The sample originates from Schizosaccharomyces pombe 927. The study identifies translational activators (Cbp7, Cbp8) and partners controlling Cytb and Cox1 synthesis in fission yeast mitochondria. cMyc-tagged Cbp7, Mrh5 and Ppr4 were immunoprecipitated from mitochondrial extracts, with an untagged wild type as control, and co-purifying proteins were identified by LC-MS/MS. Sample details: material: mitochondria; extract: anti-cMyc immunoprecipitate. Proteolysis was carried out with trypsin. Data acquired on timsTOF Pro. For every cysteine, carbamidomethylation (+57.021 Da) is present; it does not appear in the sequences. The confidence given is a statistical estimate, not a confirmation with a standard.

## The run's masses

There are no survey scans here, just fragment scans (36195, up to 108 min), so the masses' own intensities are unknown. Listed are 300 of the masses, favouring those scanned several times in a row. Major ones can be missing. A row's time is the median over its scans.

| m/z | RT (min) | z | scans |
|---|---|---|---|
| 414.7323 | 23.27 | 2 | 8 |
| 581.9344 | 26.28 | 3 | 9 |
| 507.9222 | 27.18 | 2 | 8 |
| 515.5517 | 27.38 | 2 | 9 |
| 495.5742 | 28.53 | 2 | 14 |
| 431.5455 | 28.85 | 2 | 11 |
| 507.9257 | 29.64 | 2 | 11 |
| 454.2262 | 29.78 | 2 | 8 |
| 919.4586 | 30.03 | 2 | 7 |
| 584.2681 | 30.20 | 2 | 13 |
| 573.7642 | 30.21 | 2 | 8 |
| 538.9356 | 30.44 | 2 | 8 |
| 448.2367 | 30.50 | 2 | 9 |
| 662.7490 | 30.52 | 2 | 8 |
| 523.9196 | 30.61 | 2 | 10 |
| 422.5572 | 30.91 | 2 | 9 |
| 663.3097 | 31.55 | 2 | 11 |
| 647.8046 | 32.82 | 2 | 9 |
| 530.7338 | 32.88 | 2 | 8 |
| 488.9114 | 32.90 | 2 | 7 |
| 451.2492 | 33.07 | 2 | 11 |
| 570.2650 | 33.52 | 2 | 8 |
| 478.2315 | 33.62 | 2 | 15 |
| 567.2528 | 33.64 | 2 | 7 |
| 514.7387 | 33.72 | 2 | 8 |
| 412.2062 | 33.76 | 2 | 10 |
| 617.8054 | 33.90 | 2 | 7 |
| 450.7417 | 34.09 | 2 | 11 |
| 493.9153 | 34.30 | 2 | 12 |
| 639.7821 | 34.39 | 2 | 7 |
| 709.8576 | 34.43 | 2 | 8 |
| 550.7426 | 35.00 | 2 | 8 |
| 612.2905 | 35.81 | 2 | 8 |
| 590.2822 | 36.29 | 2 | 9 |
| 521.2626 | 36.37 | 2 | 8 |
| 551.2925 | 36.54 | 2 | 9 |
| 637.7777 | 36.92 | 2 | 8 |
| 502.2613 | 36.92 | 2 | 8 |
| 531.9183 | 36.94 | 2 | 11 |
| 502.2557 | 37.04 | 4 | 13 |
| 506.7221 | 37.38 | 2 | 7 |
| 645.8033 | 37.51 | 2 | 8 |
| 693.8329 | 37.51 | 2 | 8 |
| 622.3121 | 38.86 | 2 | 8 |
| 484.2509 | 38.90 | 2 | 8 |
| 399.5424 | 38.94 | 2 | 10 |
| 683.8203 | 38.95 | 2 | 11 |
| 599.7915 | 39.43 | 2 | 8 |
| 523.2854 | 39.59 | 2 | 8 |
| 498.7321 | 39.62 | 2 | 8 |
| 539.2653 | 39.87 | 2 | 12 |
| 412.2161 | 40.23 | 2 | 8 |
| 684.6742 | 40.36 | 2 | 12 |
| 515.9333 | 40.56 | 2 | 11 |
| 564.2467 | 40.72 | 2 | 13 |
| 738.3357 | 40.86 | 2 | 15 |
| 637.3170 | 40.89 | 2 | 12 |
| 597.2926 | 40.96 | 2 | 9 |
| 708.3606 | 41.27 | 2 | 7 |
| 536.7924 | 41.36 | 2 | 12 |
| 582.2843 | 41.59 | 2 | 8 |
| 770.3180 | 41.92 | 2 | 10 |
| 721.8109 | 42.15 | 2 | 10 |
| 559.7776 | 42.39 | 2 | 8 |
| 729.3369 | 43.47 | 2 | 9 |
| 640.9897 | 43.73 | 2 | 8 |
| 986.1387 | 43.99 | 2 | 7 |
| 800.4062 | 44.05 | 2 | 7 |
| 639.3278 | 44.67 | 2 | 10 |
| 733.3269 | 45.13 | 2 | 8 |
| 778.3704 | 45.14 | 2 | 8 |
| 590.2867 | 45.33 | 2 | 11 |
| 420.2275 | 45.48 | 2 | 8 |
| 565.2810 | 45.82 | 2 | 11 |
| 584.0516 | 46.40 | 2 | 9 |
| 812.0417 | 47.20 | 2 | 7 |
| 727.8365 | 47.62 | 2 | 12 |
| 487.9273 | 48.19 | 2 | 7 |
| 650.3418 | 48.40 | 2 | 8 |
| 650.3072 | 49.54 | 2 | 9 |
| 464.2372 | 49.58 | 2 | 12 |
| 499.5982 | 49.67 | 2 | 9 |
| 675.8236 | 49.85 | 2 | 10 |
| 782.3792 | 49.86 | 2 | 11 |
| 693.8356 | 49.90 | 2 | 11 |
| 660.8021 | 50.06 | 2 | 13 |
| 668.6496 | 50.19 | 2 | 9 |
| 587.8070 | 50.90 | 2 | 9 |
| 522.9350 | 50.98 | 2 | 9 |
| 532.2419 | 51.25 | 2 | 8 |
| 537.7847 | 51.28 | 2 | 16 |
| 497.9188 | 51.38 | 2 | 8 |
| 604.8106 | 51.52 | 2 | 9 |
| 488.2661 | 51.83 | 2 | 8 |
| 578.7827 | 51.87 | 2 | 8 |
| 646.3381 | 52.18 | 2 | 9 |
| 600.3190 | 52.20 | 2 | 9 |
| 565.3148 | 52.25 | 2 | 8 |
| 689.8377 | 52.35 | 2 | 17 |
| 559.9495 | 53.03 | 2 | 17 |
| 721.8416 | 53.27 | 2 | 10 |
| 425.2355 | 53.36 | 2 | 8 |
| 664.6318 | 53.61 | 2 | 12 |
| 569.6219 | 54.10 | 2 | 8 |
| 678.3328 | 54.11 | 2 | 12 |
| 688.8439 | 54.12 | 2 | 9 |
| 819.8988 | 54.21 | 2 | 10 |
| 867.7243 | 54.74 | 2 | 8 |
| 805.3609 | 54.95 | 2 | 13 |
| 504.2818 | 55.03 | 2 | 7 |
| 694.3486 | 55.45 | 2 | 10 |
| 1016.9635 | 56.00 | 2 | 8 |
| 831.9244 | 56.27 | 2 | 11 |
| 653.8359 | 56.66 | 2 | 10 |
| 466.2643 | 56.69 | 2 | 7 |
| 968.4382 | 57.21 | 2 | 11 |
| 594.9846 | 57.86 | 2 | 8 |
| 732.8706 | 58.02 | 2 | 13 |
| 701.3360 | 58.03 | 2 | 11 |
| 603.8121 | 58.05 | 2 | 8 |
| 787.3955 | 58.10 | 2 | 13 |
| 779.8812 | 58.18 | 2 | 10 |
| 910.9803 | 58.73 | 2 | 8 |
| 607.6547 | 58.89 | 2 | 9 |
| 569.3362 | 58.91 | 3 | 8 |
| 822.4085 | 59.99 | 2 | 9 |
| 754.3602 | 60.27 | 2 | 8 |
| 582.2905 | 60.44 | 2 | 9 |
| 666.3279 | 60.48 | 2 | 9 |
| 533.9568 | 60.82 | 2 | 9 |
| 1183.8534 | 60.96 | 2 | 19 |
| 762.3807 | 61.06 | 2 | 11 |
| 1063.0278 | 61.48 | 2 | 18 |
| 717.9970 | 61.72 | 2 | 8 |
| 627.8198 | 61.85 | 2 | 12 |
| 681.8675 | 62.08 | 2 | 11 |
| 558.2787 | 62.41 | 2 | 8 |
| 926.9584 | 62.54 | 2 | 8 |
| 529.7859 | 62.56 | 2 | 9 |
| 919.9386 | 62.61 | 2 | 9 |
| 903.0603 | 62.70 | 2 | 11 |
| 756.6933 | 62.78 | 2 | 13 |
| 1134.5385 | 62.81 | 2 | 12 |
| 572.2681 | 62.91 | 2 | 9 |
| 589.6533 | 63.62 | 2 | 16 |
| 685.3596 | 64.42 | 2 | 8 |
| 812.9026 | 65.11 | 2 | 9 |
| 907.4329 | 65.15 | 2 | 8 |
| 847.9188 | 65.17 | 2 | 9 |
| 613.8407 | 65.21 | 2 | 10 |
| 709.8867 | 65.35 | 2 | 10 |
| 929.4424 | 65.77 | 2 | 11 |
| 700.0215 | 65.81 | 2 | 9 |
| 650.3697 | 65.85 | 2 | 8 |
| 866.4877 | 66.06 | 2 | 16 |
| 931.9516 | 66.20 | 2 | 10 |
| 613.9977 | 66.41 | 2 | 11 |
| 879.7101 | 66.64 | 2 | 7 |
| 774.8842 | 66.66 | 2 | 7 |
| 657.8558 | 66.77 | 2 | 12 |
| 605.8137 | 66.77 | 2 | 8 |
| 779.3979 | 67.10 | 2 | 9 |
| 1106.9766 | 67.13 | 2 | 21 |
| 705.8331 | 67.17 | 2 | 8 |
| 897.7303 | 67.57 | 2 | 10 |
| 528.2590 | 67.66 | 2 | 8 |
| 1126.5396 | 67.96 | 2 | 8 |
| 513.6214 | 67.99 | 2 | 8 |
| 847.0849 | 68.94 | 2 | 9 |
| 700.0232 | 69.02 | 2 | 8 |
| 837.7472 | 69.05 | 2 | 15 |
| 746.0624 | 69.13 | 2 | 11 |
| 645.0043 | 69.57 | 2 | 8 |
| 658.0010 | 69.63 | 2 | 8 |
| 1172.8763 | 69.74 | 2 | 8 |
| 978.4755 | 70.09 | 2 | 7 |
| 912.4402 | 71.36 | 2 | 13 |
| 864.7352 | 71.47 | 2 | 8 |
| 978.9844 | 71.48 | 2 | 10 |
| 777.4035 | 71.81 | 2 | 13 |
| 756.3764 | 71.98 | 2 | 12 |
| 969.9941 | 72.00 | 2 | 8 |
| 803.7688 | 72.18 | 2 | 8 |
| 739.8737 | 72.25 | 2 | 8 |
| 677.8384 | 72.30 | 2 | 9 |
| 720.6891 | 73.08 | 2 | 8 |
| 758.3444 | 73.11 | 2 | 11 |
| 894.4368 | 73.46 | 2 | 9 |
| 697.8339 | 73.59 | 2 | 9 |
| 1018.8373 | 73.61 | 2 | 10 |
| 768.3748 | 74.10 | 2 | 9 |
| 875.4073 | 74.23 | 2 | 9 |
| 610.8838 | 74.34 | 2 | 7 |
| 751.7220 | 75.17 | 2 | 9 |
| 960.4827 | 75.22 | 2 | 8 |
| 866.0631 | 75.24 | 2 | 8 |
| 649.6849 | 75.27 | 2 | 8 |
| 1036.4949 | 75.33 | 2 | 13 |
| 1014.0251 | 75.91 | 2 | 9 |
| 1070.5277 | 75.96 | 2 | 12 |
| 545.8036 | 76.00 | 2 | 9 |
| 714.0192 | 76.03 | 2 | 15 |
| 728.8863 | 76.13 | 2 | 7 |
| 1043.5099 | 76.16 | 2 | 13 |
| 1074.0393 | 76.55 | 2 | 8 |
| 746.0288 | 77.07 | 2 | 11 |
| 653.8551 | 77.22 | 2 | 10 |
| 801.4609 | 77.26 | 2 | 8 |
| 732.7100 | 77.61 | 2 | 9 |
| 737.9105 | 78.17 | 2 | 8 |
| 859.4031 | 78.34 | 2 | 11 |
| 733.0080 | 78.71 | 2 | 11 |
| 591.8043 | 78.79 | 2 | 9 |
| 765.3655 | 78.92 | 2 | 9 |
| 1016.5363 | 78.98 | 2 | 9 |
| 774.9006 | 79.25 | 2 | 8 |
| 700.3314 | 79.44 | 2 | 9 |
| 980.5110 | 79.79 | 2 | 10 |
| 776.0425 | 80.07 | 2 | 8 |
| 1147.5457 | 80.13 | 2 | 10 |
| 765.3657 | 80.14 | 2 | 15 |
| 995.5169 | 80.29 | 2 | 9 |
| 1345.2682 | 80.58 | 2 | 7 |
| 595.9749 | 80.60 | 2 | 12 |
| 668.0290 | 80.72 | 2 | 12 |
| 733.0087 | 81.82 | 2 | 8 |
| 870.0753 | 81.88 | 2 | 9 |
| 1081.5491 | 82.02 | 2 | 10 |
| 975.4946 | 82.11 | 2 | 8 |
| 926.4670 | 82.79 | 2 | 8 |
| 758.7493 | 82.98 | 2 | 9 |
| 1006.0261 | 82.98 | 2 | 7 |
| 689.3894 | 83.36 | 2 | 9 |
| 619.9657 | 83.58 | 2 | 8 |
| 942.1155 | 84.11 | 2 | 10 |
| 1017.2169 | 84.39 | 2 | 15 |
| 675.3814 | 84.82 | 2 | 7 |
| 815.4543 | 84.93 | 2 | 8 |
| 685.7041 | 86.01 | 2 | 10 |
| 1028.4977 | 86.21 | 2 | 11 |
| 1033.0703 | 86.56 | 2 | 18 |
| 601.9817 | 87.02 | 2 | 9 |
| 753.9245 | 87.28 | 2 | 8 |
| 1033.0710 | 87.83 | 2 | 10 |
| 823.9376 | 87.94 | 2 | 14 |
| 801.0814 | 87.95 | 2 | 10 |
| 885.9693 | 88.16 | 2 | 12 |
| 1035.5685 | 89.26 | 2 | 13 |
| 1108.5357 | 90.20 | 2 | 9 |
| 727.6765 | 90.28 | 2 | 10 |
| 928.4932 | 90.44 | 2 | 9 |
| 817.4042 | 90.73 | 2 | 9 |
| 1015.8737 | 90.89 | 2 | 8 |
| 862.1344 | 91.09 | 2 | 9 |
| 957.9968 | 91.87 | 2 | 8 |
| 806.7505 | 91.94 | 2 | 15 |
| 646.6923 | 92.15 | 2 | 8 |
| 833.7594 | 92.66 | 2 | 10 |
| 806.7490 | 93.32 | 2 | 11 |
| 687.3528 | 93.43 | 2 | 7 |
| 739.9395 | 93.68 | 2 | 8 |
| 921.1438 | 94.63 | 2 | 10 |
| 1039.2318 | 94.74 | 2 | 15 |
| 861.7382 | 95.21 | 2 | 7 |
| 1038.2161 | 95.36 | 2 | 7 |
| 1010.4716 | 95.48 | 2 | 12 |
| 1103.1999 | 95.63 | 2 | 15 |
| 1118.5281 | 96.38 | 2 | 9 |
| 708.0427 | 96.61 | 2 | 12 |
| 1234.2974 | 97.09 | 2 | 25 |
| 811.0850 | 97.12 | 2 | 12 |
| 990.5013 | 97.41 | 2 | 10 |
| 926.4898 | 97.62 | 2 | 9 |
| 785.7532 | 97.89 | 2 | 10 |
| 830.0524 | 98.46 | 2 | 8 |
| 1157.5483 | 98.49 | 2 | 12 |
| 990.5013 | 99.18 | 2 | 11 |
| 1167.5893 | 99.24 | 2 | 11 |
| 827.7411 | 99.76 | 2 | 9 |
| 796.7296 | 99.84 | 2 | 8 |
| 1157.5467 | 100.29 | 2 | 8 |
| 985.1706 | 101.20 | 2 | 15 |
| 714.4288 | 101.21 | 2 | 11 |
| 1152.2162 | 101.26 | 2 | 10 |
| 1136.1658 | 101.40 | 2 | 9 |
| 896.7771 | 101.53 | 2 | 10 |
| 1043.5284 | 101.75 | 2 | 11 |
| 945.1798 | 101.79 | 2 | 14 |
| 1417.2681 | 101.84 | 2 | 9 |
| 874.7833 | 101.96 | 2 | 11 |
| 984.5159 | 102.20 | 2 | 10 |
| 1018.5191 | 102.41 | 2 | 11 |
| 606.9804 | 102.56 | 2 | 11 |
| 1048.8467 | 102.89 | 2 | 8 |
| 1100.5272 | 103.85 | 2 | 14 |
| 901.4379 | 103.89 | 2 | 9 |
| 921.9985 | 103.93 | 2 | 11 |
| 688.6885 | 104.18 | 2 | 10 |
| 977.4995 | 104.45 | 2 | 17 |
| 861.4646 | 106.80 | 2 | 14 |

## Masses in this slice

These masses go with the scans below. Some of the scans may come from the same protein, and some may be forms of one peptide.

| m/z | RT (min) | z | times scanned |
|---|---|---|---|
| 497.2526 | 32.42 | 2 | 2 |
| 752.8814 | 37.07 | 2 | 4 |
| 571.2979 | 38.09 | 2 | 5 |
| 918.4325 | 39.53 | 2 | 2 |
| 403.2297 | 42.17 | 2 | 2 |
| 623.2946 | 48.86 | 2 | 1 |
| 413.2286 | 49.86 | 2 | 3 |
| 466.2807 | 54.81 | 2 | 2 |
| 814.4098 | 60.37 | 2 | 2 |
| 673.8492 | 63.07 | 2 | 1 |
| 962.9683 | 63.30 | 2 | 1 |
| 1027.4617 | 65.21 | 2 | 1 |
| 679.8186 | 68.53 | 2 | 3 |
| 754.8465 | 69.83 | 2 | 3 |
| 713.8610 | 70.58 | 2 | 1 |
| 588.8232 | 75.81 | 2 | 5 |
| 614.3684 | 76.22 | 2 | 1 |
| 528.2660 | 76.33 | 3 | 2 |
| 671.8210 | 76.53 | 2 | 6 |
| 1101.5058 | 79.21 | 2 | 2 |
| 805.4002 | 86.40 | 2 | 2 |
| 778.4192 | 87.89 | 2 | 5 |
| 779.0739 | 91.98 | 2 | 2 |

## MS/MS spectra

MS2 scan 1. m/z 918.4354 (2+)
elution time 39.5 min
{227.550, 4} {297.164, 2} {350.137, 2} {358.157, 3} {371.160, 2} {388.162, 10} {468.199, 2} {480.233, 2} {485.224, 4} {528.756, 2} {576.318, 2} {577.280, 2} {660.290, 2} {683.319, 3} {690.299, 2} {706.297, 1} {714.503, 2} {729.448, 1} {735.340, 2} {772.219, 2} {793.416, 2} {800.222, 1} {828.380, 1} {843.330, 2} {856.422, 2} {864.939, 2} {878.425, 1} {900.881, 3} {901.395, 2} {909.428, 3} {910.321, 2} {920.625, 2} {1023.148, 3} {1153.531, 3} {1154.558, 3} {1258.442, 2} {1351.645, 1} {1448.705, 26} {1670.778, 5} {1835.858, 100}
Peak labels:
  480.233 y_8++
  528.756 y_9++
  1153.531 y_10+
  577.280 y_10++
  1351.645 y_12+
  1448.705 y_13+
  388.162 b_3+
  683.319 b_6+
  828.380 y_15-NH3++
  1670.778 b_15-H2O+
  909.428 p-H2O++
  1835.858 p+
Candidate sequences: {"YSHPPTPPPEQVRSDE": 0.90}
Protein: Glutathione S-transferase 3 (gst3, Q9P6M1)

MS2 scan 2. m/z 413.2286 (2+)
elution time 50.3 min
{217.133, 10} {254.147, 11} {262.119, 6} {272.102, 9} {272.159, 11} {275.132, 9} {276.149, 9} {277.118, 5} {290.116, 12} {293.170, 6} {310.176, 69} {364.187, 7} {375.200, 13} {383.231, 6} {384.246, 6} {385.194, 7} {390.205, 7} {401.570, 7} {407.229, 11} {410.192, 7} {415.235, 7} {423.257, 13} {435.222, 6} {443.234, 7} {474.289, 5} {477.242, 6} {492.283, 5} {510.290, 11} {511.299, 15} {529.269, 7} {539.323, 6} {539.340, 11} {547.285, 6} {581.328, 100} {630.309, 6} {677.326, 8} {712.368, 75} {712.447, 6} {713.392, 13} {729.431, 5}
Peak labels:
  310.176 y_2+
  423.257 y_3+
  510.290 y_4+
  581.328 y_5+
  712.368 y_6+
  492.283 y_4-H2O+
  385.194 b_4-H2O+
  217.133 a_2+
  272.159 ASL internal
  290.116 MAS internal
  364.187 SLY internal
  435.222 ASLY internal
Candidate sequences: {"LMASLYK": 0.99}
Protein: Inactive metallocarboxypeptidase ecm14 (ecm14, O74818)

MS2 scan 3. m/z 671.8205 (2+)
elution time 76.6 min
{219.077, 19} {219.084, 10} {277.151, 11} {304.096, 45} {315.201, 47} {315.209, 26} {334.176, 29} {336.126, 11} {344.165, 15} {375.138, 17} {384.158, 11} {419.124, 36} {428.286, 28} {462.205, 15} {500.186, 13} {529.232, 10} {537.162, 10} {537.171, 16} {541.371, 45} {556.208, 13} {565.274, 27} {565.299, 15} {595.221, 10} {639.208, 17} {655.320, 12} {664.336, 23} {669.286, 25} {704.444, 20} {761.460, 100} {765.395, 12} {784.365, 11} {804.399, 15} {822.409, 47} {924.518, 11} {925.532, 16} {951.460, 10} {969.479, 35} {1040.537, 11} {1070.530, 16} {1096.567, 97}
Peak labels:
  315.201 y_3+
  428.286 y_4+
  541.371 y_5+
  761.460 y_7+
  924.518 y_8+
  1096.567 y_10+
  304.096 b_3+
  419.124 b_4+
  639.208 b_6+
  219.077 a_2+
  334.176 GYL internal
  384.158 YGY internal
Candidate sequences: {"DMGDYGYLLPAK": 0.99}
Protein: Inactive metallocarboxypeptidase ecm14 (ecm14, O74818)

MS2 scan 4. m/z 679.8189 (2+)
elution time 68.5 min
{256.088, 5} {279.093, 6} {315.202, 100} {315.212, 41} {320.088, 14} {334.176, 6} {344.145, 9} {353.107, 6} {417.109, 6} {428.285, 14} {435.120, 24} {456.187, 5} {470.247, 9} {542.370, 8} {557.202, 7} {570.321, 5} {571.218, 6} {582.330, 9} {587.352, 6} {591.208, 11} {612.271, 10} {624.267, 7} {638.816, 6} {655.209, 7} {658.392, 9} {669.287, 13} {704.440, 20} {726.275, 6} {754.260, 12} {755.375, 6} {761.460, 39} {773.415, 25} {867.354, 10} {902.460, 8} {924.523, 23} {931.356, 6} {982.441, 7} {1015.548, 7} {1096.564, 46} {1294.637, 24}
Relative to scan 3, this peptide measures about 16.00 Da heavier. Recurring here: that scan's y_3+, y_4+, y_7+, y_8+ and y_10+. Moved by the same mass: scan 3's b_3+ to 320.088, b_4+ to 435.120, b_6+ to 655.209.
Peak labels:
  315.202 y_3+
  428.285 y_4+
  704.440 y_6+
  761.460 y_7+
  924.523 y_8+
  1096.564 y_10+
  320.088 b_3+
  435.120 b_4+
  655.209 b_6+
  931.356 b_8+
  417.109 b_4-H2O+
  591.208 b_6-CH4SO+
  867.354 b_8-CH4SO+
  334.176 GYL internal
Candidate sequences: {"DM[+15.9949]GDYGYLLPAK": 0.99}
Protein: Inactive metallocarboxypeptidase ecm14 (ecm14, O74818)

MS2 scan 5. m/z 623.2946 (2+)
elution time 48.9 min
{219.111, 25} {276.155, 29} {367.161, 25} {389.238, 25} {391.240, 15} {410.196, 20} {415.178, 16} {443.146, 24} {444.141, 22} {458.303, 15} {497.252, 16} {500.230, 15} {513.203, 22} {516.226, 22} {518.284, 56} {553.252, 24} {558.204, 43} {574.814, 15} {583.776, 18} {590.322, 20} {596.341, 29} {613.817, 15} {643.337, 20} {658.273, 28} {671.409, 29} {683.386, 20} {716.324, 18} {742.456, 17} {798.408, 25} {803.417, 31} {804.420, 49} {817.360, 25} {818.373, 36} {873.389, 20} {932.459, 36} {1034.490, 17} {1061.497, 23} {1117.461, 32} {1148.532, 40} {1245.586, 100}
Peak labels:
  276.155 y_2+
  389.238 y_3+
  518.284 y_4+
  803.417 y_7+
  932.459 y_8+
  1061.497 y_9+
  1148.532 y_10+
  558.204 b_5+
  1245.586 p+
Candidate sequences: {"PSEEDVAELEK": 0.99}
Protein: Glutathione S-transferase 3 (gst3, Q9P6M1)

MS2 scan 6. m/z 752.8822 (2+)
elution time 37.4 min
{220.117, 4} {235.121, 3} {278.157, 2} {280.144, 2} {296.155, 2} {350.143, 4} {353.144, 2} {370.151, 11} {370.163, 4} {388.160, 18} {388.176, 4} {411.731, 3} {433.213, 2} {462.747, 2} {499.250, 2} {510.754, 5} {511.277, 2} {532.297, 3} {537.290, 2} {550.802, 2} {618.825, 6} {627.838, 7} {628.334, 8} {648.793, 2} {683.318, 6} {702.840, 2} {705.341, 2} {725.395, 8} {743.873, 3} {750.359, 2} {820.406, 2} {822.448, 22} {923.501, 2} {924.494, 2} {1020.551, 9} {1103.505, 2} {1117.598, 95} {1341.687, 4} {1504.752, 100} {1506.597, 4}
Against scan 1, this peptide measures about 331.11 Da lighter. The peaks in common include that scan's b_3+ and b_6+. Shifted by that mass, divided by the ion's charge: scan 1's y_10++ to 411.731 (y_7++ here), y_12+ to 1020.551 (y_9+ here), y_13+ to 1117.598 (y_10+ here).
Peak labels:
  628.334 y_5+
  725.395 y_6+
  822.448 y_7+
  411.731 y_7++
  923.501 y_8+
  1020.551 y_9+
  1117.598 y_10+
  627.838 y_11++
  1341.687 y_12+
  388.160 b_3+
  683.318 b_6+
  1103.505 b_10+
  618.825 y_11-H2O++
  370.151 b_3-H2O+
  743.873 p-H2O++
  1504.752 p+
  235.121 HP internal
Candidate sequences: {"YSHPPTPPPEQVR": 0.99}
Protein: Glutathione S-transferase 3 (gst3, Q9P6M1)

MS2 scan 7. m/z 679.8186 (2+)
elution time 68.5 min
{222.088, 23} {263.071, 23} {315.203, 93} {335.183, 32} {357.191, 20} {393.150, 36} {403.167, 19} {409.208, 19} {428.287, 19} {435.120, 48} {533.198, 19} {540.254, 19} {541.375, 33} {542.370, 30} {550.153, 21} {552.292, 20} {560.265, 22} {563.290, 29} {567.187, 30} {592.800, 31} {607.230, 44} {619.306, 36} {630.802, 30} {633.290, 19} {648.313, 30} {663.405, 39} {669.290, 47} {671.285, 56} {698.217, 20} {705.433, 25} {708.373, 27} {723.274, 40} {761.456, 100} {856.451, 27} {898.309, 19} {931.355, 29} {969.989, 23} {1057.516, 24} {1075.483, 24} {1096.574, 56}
Same precursor as scan 4 and at about the same time. Shared peaks include that scan's b_4+, b_8+, y_3+, y_4+, y_7+ and y_10+.
Peak labels:
  315.203 y_3+
  428.287 y_4+
  541.375 y_5+
  761.456 y_7+
  1096.574 y_10+
  263.071 b_2+
  435.120 b_4+
  931.355 b_8+
Candidate sequences: {"DM[+15.9949]GDYGYLLPAK": 0.99}
Protein: Inactive metallocarboxypeptidase ecm14 (ecm14, O74818)

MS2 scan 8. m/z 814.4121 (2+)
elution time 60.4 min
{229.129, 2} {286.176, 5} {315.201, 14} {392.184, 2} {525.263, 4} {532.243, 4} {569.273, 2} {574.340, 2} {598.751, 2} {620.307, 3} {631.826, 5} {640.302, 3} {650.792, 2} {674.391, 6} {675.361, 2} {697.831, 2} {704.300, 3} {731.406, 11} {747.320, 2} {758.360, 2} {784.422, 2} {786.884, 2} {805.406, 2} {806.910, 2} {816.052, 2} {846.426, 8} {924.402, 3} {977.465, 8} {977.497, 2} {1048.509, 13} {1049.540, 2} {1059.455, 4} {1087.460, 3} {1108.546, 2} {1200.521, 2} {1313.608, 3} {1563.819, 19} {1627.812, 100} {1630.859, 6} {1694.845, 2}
Compared with scan 4, the neutral mass is about 269.19 Da heavier. Shared peaks include that scan's y_3+. Moved by the same mass: scan 4's b_4+ to 704.300 (b_6+ here), b_6+ to 924.402 (b_8+ here), b_8+ to 1200.521 (b_10+ here).
Peak labels:
  315.201 y_3+
  532.243 b_4+
  704.300 b_6+
  924.402 b_8+
  1087.460 b_9+
  1200.521 b_10+
  1313.608 b_11+
  640.302 b_6-CH4SO+
  1059.455 a_9+
  805.406 p-H2O++
  1627.812 p+
Candidate sequences: {"LRDM[+15.9949]GDYGYLLPAK": 0.90}
Protein: Inactive metallocarboxypeptidase ecm14 (ecm14, O74818)

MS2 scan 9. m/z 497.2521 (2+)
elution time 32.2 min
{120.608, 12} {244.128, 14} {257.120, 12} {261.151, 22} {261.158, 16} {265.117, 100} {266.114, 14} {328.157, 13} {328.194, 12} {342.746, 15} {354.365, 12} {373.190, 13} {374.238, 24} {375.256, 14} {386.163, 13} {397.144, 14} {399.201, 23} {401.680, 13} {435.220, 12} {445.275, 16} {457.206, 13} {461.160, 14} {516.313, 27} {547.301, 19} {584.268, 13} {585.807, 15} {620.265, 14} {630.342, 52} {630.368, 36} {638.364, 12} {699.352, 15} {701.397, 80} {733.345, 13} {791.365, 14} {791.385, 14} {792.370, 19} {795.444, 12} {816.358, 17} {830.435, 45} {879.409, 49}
Peak labels:
  261.158 y_2+
  374.238 y_3+
  445.275 y_4+
  516.313 y_5+
  701.397 y_7+
  830.435 y_8+
  620.265 b_6+
  733.345 b_7+
  244.128 y_2-NH3+
  461.160 b_4-NH3+
  265.117 a_2+
  386.163 EANA internal
Candidate sequences: {"YEANAAINK": 0.99}
Protein: Small ribosomal subunit protein mS43 (SPBC16A3.14, O42919)

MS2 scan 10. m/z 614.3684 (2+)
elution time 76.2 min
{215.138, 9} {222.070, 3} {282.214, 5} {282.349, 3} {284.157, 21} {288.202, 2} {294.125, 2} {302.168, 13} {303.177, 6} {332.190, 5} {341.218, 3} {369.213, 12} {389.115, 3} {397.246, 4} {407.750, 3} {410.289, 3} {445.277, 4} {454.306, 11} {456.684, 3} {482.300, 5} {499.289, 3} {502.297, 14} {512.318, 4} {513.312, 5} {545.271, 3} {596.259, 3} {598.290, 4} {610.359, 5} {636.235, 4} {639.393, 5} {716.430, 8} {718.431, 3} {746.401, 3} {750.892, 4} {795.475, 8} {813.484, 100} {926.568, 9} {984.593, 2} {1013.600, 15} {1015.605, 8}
Peak labels:
  332.190 y_4+
  445.277 y_5+
  502.297 y_6+
  716.430 y_8+
  813.484 y_9+
  926.568 y_10+
  1013.600 y_11+
  215.138 b_2+
  302.168 b_3+
  795.475 y_9-H2O+
  284.157 b_3-H2O+
  397.246 b_4-H2O+
  341.218 IGIG internal
  369.213 PTIG internal
  482.300 PTIGI internal
Candidate sequences: {"TISIPTIGIGAGK": 0.99}
Protein: Probable 3-methyl-2-oxobutanoate hydroxymethyltransferase (SPAC5H10.09c, Q09672)

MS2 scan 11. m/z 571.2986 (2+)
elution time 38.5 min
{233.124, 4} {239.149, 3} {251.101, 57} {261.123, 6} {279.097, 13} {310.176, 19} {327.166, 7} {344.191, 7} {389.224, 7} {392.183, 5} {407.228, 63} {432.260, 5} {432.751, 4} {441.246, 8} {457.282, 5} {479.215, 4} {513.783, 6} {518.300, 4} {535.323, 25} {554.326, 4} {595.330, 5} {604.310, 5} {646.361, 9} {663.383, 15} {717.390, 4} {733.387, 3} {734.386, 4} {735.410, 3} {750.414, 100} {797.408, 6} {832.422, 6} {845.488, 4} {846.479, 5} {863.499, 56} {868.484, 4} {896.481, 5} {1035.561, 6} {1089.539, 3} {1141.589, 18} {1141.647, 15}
Peak labels:
  310.176 y_2+
  407.228 y_3+
  535.323 y_4+
  663.383 y_5+
  750.414 y_6+
  863.499 y_7+
  432.260 y_7++
  513.783 y_8++
  279.097 b_2+
  392.183 b_3+
  479.215 b_4+
  832.422 b_7+
  518.300 y_4-NH3+
  646.361 y_5-NH3+
  733.387 y_6-NH3+
  845.488 y_7-H2O+
  846.479 y_7-NH3+
  251.101 a_2+
  1141.589 p+
  261.123 PY internal
  344.191 SQK internal
  441.246 SQKP internal
Candidate sequences: {"DYLSQKPYK": 0.99}
Protein: Glutathione S-transferase 3 (gst3, Q9P6M1)

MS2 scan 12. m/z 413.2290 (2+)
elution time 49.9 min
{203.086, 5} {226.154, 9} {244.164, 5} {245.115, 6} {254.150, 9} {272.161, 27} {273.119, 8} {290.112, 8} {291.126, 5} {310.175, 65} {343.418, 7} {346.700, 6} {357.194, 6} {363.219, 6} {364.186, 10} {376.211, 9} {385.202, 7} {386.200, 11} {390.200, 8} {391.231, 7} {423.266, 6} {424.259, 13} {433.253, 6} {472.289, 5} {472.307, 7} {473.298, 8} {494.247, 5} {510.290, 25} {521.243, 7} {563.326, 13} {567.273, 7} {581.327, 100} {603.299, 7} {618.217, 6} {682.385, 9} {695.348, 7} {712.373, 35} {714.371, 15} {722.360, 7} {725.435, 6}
Same precursor as scan 2 and at about the same time. The peaks in common include scan 2's y_2+, y_3+, y_4+, y_5+ and y_6+.
Peak labels:
  310.175 y_2+
  423.266 y_3+
  510.290 y_4+
  581.327 y_5+
  712.373 y_6+
  563.326 y_5-H2O+
  695.348 y_6-NH3+
  203.086 MA internal
  254.150 ASL-H2O internal
  272.161 ASL internal
  364.186 SLY internal
Candidate sequences: {"LMASLYK": 0.99}
Protein: Inactive metallocarboxypeptidase ecm14 (ecm14, O74818)

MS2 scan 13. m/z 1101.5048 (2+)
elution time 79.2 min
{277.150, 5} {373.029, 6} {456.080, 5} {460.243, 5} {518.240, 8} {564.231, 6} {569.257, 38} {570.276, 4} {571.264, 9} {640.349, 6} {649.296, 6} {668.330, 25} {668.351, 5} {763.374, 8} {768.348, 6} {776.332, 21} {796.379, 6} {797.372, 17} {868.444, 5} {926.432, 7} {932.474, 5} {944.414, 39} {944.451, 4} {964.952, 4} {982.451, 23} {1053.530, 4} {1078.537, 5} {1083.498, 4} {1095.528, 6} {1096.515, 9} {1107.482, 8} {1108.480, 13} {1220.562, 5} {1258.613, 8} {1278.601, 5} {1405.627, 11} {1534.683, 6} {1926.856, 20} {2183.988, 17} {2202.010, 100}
Peak labels:
  518.240 y_4+
  776.332 y_6+
  944.414 y_8+
  1107.482 y_9+
  1220.562 y_10+
  1405.627 y_12+
  1534.683 y_13+
  277.150 b_2+
  569.257 b_4+
  668.330 b_5+
  797.372 b_6+
  982.451 b_8+
  1095.528 b_9+
  1258.613 b_10+
  2202.010 p+
Candidate sequences: {"YIYEVEQGLYPAEEHSFQ": 0.99}
Protein: Probable 3-methyl-2-oxobutanoate hydroxymethyltransferase (SPAC5H10.09c, Q09672)

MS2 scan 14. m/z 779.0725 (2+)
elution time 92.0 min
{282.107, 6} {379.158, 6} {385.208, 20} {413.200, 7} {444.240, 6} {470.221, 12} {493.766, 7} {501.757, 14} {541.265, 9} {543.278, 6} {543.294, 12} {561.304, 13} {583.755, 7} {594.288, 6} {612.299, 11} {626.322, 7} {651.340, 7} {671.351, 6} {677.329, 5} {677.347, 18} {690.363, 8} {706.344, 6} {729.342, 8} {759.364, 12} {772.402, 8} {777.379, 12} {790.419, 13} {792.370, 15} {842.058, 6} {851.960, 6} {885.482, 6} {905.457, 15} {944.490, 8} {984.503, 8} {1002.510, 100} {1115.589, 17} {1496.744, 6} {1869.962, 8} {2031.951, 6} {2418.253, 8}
Peak labels: none
Candidate sequences: none found

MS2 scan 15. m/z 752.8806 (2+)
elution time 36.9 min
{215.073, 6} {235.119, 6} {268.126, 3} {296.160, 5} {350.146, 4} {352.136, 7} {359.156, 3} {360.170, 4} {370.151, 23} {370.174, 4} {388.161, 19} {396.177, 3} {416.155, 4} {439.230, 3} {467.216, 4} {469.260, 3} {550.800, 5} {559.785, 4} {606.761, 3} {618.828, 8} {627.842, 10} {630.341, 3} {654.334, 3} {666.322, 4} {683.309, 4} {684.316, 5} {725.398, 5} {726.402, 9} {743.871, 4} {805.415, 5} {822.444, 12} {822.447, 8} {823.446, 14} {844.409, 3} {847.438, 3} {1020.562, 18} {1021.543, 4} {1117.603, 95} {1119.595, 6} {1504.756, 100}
Same precursor as scan 6 and at about the same time. Recurring here: scan 6's b_3+, b_6+, y_6+, y_7+, y_9+, y_10+ and y_11++.
Peak labels:
  725.398 y_6+
  822.447 y_7+
  1020.562 y_9+
  1117.603 y_10+
  627.842 y_11++
  388.161 b_3+
  683.309 b_6+
  805.415 y_7-NH3+
  550.800 y_10-NH3++
  618.828 y_11-H2O++
  370.151 b_3-H2O+
  360.170 a_3+
  743.871 p-H2O++
  1504.756 p+
  235.119 HP internal
  296.160 PPT internal
Candidate sequences: {"YSHPPTPPPEQVR": 0.90}
Protein: Glutathione S-transferase 3 (gst3, Q9P6M1)

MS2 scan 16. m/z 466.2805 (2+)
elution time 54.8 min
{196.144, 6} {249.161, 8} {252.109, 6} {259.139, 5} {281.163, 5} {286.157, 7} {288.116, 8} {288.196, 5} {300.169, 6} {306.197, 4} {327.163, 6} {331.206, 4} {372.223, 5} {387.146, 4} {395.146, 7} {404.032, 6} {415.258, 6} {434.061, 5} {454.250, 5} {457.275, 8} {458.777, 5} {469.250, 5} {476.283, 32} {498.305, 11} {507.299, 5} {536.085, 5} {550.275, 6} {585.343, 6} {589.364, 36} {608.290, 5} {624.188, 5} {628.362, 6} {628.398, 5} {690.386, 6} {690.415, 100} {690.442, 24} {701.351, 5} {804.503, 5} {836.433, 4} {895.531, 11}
Peak labels:
  476.283 y_4+
  589.364 y_5+
  690.415 y_6+
  372.223 y_3-NH3+
  457.275 p-H2O++
  415.258 ITIS internal
Candidate sequences: {"QITISTLR": 0.90}
Protein: Probable 3-methyl-2-oxobutanoate hydroxymethyltransferase (SPAC5H10.09c, Q09672)

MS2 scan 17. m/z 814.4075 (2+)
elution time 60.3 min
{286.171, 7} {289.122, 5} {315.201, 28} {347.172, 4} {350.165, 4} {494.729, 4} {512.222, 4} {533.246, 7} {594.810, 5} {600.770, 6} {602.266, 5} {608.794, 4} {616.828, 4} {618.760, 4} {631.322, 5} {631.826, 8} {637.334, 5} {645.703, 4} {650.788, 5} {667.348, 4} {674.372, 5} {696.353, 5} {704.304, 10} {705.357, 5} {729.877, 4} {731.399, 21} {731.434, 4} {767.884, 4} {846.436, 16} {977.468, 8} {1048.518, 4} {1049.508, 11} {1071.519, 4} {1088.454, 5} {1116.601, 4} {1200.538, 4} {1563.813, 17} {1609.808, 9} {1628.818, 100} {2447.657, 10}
The same precursor as scan 8 and at about the same time. Shared peaks include scan 8's b_6+, b_10+ and y_3+.
Peak labels:
  315.201 y_3+
  704.304 b_6+
  1200.538 b_10+
  600.770 b_10++
Candidate sequences: {"LRDM[+15.9949]GDYGYLLPAK": 0.60}
Protein: Inactive metallocarboxypeptidase ecm14 (ecm14, O74818), if the peptide is right

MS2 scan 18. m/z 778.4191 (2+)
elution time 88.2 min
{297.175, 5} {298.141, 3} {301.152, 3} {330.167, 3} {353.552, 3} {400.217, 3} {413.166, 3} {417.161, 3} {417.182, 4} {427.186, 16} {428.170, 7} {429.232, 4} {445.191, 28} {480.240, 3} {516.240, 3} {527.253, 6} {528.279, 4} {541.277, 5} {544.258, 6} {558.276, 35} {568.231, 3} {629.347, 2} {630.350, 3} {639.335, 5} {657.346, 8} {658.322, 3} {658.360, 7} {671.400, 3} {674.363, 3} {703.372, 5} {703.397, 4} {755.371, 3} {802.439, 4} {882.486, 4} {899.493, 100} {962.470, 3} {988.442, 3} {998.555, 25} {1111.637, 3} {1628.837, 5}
Peak labels:
  703.372 y_7+
  802.439 y_8+
  899.493 y_9+
  998.555 y_10+
  1111.637 y_11+
  445.191 b_4+
  558.276 b_5+
  657.346 b_6+
  516.240 y_5-NH3+
  298.141 b_3-H2O+
  427.186 b_4-H2O+
  639.335 b_6-H2O+
  629.347 a_6+
  330.167 LSE internal
  429.232 SELV internal
Candidate sequences: {"DLSELVPVGITAEGR": 0.90}
Protein: Inactive metallocarboxypeptidase ecm14 (ecm14, O74818)

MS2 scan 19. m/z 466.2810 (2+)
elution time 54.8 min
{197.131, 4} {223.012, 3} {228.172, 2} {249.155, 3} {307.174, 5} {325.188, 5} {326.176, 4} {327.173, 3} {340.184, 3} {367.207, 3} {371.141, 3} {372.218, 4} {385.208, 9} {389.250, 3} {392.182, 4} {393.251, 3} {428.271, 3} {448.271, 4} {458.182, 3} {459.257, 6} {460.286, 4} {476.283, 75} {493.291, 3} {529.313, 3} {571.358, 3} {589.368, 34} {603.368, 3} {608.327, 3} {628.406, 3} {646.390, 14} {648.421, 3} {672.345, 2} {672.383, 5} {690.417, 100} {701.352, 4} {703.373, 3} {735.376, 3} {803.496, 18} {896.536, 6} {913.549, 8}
The same precursor as scan 16 and at about the same time. The peaks in common include scan 16's y_4+, y_5+ and y_6+.
Peak labels:
  389.250 y_3+
  476.283 y_4+
  589.368 y_5+
  690.417 y_6+
  803.496 y_7+
  459.257 y_4-NH3+
  571.358 y_5-H2O+
  393.251 y_7-H2O++
  325.188 b_3-H2O+
  326.176 b_3-NH3+
Candidate sequences: {"QITISTLR": 0.99}
Protein: Probable 3-methyl-2-oxobutanoate hydroxymethyltransferase (SPAC5H10.09c, Q09672)

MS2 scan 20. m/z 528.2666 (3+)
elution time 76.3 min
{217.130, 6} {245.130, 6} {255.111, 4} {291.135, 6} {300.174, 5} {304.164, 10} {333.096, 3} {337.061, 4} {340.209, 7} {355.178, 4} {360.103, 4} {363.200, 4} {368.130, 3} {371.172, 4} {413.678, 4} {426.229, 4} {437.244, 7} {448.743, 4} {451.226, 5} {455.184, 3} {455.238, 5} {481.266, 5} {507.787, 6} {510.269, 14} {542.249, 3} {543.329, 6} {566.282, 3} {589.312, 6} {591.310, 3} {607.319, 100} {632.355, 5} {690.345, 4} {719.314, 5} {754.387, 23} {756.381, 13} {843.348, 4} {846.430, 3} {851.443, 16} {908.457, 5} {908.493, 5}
Peak labels: none
Candidate sequences: none found

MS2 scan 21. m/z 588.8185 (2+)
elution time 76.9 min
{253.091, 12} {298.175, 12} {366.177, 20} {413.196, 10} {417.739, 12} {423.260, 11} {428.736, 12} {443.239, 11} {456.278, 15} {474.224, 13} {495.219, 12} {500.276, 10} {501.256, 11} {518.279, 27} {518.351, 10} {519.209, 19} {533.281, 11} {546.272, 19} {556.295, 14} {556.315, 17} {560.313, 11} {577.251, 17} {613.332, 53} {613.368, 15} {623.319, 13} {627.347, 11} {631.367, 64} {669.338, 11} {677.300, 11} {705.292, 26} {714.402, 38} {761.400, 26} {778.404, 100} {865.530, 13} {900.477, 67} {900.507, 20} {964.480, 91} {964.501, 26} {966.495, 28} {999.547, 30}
Peak labels:
  518.279 y_4+
  631.367 y_5+
  778.404 y_6+
  964.480 y_7+
  546.272 b_4+
  500.276 y_4-H2O+
  501.256 y_4-NH3+
  714.402 y_6-CH4SO+
  900.477 y_7-CH4SO+
  474.224 y_7-NH3++
  999.547 y_8-CH4SO+
  519.209 M[+15.9949]LEE internal
Candidate sequences: {"IVWM[+15.9949]LEELK": 0.99}
Protein: Glutathione S-transferase 3 (gst3, Q9P6M1)

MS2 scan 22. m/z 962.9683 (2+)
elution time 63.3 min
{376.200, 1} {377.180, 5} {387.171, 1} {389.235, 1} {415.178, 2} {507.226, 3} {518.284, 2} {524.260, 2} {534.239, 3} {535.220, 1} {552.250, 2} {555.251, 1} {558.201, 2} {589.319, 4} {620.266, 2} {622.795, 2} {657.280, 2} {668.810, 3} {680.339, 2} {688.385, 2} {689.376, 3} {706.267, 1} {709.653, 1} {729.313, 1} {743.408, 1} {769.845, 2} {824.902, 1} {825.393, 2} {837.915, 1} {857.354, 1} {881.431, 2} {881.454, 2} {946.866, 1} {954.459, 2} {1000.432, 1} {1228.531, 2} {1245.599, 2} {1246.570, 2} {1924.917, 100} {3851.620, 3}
Peak labels:
  389.235 y_3+
  518.284 y_4+
  589.319 y_5+
  688.385 y_6+
  1245.599 y_11+
  881.431 y_16++
  552.250 b_5+
  680.339 b_6+
  668.810 b_12++
  825.393 b_15++
  387.171 b_4-H2O+
  534.239 b_5-H2O+
  954.459 p-NH3++
  1924.917 p+
Candidate sequences: {"YGPSFKPSEEDVAELEK": 0.99}
Protein: Glutathione S-transferase 3 (gst3, Q9P6M1)

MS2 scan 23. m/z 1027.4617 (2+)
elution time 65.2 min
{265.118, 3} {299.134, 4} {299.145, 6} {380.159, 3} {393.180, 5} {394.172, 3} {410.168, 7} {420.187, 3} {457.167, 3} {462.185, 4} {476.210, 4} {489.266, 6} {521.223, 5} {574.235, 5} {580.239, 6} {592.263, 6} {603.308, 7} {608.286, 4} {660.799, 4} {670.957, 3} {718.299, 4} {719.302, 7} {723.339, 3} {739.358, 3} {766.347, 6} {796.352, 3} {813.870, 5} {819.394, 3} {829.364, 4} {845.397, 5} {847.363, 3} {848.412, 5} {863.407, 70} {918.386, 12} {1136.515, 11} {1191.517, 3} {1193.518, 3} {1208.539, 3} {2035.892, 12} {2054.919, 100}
Peak labels:
  766.347 y_6+
  863.407 y_7+
  1136.515 y_9+
  813.870 y_13++
  719.302 b_5+
  847.363 b_6+
  918.386 b_7+
  1191.517 b_9+
  845.397 y_7-H2O+
  723.339 y_12-H2O++
  410.168 b_3-H2O+
  829.364 b_6-H2O+
  299.134 a_2+
  420.187 YQQ internal
  580.239 PYDGF internal
Candidate sequences: {"YYTYQQACIPYDGFHK": 0.90}
Protein: Inactive metallocarboxypeptidase ecm14 (ecm14, O74818)

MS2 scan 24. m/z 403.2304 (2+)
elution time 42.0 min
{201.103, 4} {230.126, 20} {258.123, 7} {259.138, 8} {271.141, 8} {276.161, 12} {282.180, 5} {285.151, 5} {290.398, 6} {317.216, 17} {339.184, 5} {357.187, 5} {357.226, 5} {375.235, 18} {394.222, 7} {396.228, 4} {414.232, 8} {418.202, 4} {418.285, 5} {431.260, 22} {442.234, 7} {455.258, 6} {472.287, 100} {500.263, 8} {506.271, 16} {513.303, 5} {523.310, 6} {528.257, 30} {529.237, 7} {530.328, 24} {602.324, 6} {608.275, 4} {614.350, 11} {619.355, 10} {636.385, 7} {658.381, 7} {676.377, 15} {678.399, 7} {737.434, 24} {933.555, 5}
Peak labels:
  317.216 y_3+
  431.260 y_4+
  530.328 y_5+
  414.232 y_4-NH3+
  513.303 y_5-NH3+
  258.123 b_2-H2O+
  357.187 b_3-H2O+
  528.257 b_5-H2O+
  529.237 b_5-NH3+
  394.222 p-H2O++
  271.141 VNG internal
Candidate sequences: {"QFVNGIK": 0.85}
Protein: Glutathione S-transferase 3 (gst3, Q9P6M1)

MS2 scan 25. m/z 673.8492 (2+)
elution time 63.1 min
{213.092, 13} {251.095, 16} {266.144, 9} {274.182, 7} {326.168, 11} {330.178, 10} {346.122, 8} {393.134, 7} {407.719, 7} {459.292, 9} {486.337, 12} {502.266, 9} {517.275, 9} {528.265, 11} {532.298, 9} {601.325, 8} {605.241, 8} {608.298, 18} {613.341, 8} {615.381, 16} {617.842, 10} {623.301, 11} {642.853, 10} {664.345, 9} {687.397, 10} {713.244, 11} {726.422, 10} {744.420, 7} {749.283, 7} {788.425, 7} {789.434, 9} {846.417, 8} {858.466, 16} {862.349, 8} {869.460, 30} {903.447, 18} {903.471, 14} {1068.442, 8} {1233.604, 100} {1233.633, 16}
Peak labels:
  274.182 y_2+
  486.337 y_4+
  615.381 y_5+
  744.420 y_6+
  858.466 y_7+
  1233.604 y_10+
  326.168 b_3+
  726.422 y_6-H2O+
  502.266 y_8-H2O++
  608.298 y_10-H2O++
Candidate sequences: {"IPDYNEEIVVR": 0.99}
Protein: Inactive metallocarboxypeptidase ecm14 (ecm14, O74818)

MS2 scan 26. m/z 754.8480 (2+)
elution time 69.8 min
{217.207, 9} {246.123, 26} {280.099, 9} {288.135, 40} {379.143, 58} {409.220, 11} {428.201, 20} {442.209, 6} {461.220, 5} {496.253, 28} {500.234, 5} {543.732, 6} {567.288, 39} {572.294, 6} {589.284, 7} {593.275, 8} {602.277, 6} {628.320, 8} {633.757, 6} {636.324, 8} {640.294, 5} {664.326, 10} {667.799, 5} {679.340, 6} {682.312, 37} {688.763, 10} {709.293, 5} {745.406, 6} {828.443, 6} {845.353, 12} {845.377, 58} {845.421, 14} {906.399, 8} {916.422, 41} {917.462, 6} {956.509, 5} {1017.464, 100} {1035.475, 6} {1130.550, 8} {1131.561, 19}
Peak labels:
  409.220 y_3+
  496.253 y_4+
  567.288 y_5+
  682.312 y_6+
  845.377 y_7+
  916.422 y_8+
  1017.464 y_9+
  1130.550 y_10+
  379.143 b_3+
  593.275 b_5+
  500.234 y_9-H2O++
Candidate sequences: {"FACITAYDASFSR": 0.99}
Protein: Probable 3-methyl-2-oxobutanoate hydroxymethyltransferase (SPAC5H10.09c, Q09672)

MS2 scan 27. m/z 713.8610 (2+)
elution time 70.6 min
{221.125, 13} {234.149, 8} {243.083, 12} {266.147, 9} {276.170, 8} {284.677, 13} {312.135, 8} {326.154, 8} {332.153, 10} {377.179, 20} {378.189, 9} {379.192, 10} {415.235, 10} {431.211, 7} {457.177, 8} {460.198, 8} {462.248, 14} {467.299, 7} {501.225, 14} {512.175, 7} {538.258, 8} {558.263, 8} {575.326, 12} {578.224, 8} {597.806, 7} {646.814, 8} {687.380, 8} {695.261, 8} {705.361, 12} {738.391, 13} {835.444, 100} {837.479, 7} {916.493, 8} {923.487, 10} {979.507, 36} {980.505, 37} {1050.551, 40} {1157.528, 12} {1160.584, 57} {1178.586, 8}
Peak labels:
  276.170 y_2+
  462.248 y_3+
  575.326 y_4+
  738.391 y_5+
  835.444 y_6+
  979.507 y_8+
  1050.551 y_9+
  1178.586 y_10+
  377.179 b_3+
  1160.584 y_10-H2O+
  221.125 a_2+
  980.505 y_8+ isotope
Candidate sequences: {"TFQAGSPYLWTR": 0.99}
Protein: Small ribosomal subunit protein mS43 (SPBC16A3.14, O42919)

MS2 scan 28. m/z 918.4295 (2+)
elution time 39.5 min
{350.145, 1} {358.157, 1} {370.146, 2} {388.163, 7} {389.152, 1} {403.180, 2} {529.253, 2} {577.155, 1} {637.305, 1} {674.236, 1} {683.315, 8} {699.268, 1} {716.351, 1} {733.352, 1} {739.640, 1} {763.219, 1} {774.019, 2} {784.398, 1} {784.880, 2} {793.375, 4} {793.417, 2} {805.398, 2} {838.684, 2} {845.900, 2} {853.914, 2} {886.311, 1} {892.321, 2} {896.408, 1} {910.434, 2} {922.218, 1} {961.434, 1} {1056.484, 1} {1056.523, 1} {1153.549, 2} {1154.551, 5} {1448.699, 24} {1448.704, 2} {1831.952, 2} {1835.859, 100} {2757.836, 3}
The same precursor as scan 1 and at about the same time. Recurring here: scan 1's b_3+, b_6+, y_10+ and y_13+.
Peak labels:
  733.352 y_6+
  1056.484 y_9+
  1153.549 y_10+
  1448.704 y_13+
  793.375 y_14++
  388.163 b_3+
  683.315 b_6+
  716.351 y_13-NH3++
  784.880 y_14-NH3++
  370.146 b_3-H2O+
  1835.859 p+
Candidate sequences: {"YSHPPTPPPEQVRSDE": 0.90}
Protein: Glutathione S-transferase 3 (gst3, Q9P6M1)

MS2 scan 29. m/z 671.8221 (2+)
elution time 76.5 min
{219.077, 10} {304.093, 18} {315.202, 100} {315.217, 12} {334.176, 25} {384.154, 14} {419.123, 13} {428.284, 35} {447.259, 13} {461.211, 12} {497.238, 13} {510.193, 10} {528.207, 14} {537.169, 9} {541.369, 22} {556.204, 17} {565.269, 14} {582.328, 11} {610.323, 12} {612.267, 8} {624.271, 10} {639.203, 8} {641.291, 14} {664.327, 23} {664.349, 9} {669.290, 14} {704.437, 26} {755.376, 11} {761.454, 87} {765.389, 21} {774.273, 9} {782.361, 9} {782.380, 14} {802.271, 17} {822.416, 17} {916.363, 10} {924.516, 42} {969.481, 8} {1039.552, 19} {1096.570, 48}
The same precursor as scan 3 and at about the same time. Shared peaks include that scan's b_4+, b_6+, y_3+, y_4+, y_5+, y_7+, y_8+ and y_10+.
Peak labels:
  315.202 y_3+
  428.284 y_4+
  541.369 y_5+
  704.437 y_6+
  761.454 y_7+
  924.516 y_8+
  1039.552 y_9+
  1096.570 y_10+
  304.093 b_3+
  419.123 b_4+
  639.203 b_6+
  802.271 b_7+
  219.077 a_2+
  774.273 a_7+
  334.176 GYL internal
  384.154 YGY internal
  447.259 GYLL internal
  497.238 YGYL internal
Candidate sequences: {"DMGDYGYLLPAK": 0.99}
Protein: Inactive metallocarboxypeptidase ecm14 (ecm14, O74818)

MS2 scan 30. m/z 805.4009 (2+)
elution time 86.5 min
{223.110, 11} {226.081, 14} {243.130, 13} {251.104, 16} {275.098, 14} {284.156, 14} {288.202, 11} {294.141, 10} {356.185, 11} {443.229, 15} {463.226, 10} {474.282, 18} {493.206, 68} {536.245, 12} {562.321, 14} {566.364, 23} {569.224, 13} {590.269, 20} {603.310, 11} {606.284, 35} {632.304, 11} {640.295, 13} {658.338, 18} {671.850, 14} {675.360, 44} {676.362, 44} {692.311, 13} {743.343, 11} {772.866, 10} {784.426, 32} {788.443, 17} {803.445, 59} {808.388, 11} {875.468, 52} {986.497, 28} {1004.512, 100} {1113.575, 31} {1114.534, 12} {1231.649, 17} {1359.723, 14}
Peak labels:
  288.202 y_2+
  474.282 y_3+
  675.360 y_5+
  788.443 y_6+
  875.468 y_7+
  1004.512 y_8+
  1231.649 y_10+
  1359.723 y_11+
  251.104 b_2+
  493.206 b_4+
  606.284 b_5+
  658.338 y_5-NH3+
  986.497 y_8-H2O+
  671.850 y_11-NH3++
  223.110 a_2+
Candidate sequences: {"SYQNLESINSWLR": 0.99}
Protein: Inactive metallocarboxypeptidase ecm14 (ecm14, O74818)

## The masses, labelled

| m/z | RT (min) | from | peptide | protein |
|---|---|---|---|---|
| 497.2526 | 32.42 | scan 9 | YEANAAINK | SPBC16A3.14 |
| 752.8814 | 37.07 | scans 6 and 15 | YSHPPTPPPEQVR | gst3 |
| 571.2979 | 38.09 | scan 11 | DYLSQKPYK | gst3 |
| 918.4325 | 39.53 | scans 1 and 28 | YSHPPTPPPEQVRSDE | gst3 |
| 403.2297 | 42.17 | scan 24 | QFVNGIK | gst3 |
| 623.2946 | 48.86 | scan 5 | PSEEDVAELEK | gst3 |
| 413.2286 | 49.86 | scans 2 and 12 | LMASLYK | ecm14 |
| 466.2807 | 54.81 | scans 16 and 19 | QITISTLR | SPAC5H10.09c |
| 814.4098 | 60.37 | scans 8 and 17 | LRDM[+15.9949]GDYGYLLPAK | ecm14 |
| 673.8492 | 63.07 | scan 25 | IPDYNEEIVVR | ecm14 |
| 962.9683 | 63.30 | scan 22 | YGPSFKPSEEDVAELEK | gst3 |
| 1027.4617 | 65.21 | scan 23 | YYTYQQACIPYDGFHK | ecm14 |
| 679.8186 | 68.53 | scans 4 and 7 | DM[+15.9949]GDYGYLLPAK | ecm14 |
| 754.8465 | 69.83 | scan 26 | FACITAYDASFSR | SPAC5H10.09c |
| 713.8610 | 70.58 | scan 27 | TFQAGSPYLWTR | SPBC16A3.14 |
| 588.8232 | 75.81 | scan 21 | IVWM[+15.9949]LEELK | gst3 |
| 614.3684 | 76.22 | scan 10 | TISIPTIGIGAGK | SPAC5H10.09c |
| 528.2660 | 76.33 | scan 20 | not assigned | - |
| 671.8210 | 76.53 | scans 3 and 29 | DMGDYGYLLPAK | ecm14 |
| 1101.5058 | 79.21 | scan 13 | YIYEVEQGLYPAEEHSFQ | SPAC5H10.09c |
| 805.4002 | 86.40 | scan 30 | SYQNLESINSWLR | ecm14 |
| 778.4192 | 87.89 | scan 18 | DLSELVPVGITAEGR | ecm14 |
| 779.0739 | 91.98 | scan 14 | not assigned | - |

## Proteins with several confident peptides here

- Scans 1, 5, 6, 11, 15, 21, 22, 24 and 28: 7 peptides of Glutathione S-transferase 3 (gst3, Q9P6M1). These scans cover residues 15-23, 75-91, 130-136, 183-191 and 227-242 of its 242 residues.
- Scans 2, 3, 4, 7, 8, 12, 18, 23, 25, 29 and 30: 7 peptides of Inactive metallocarboxypeptidase ecm14 (ecm14, O74818). These scans cover residues 70-80, 182-216, 419-434 and 459-472 of its 497 residues. Scan 17 may belong here too.
- Scans 9 and 27: 2 peptides of Small ribosomal subunit protein mS43 (SPBC16A3.14, O42919). These scans cover residues 134-142 and 186-197 of its 268 residues.
- Scans 10, 13, 16, 19 and 26: 4 peptides of Probable 3-methyl-2-oxobutanoate hydroxymethyltransferase (SPAC5H10.09c, Q09672). These scans cover residues 5-12, 21-33, 197-209 and 250-267 of its 267 residues.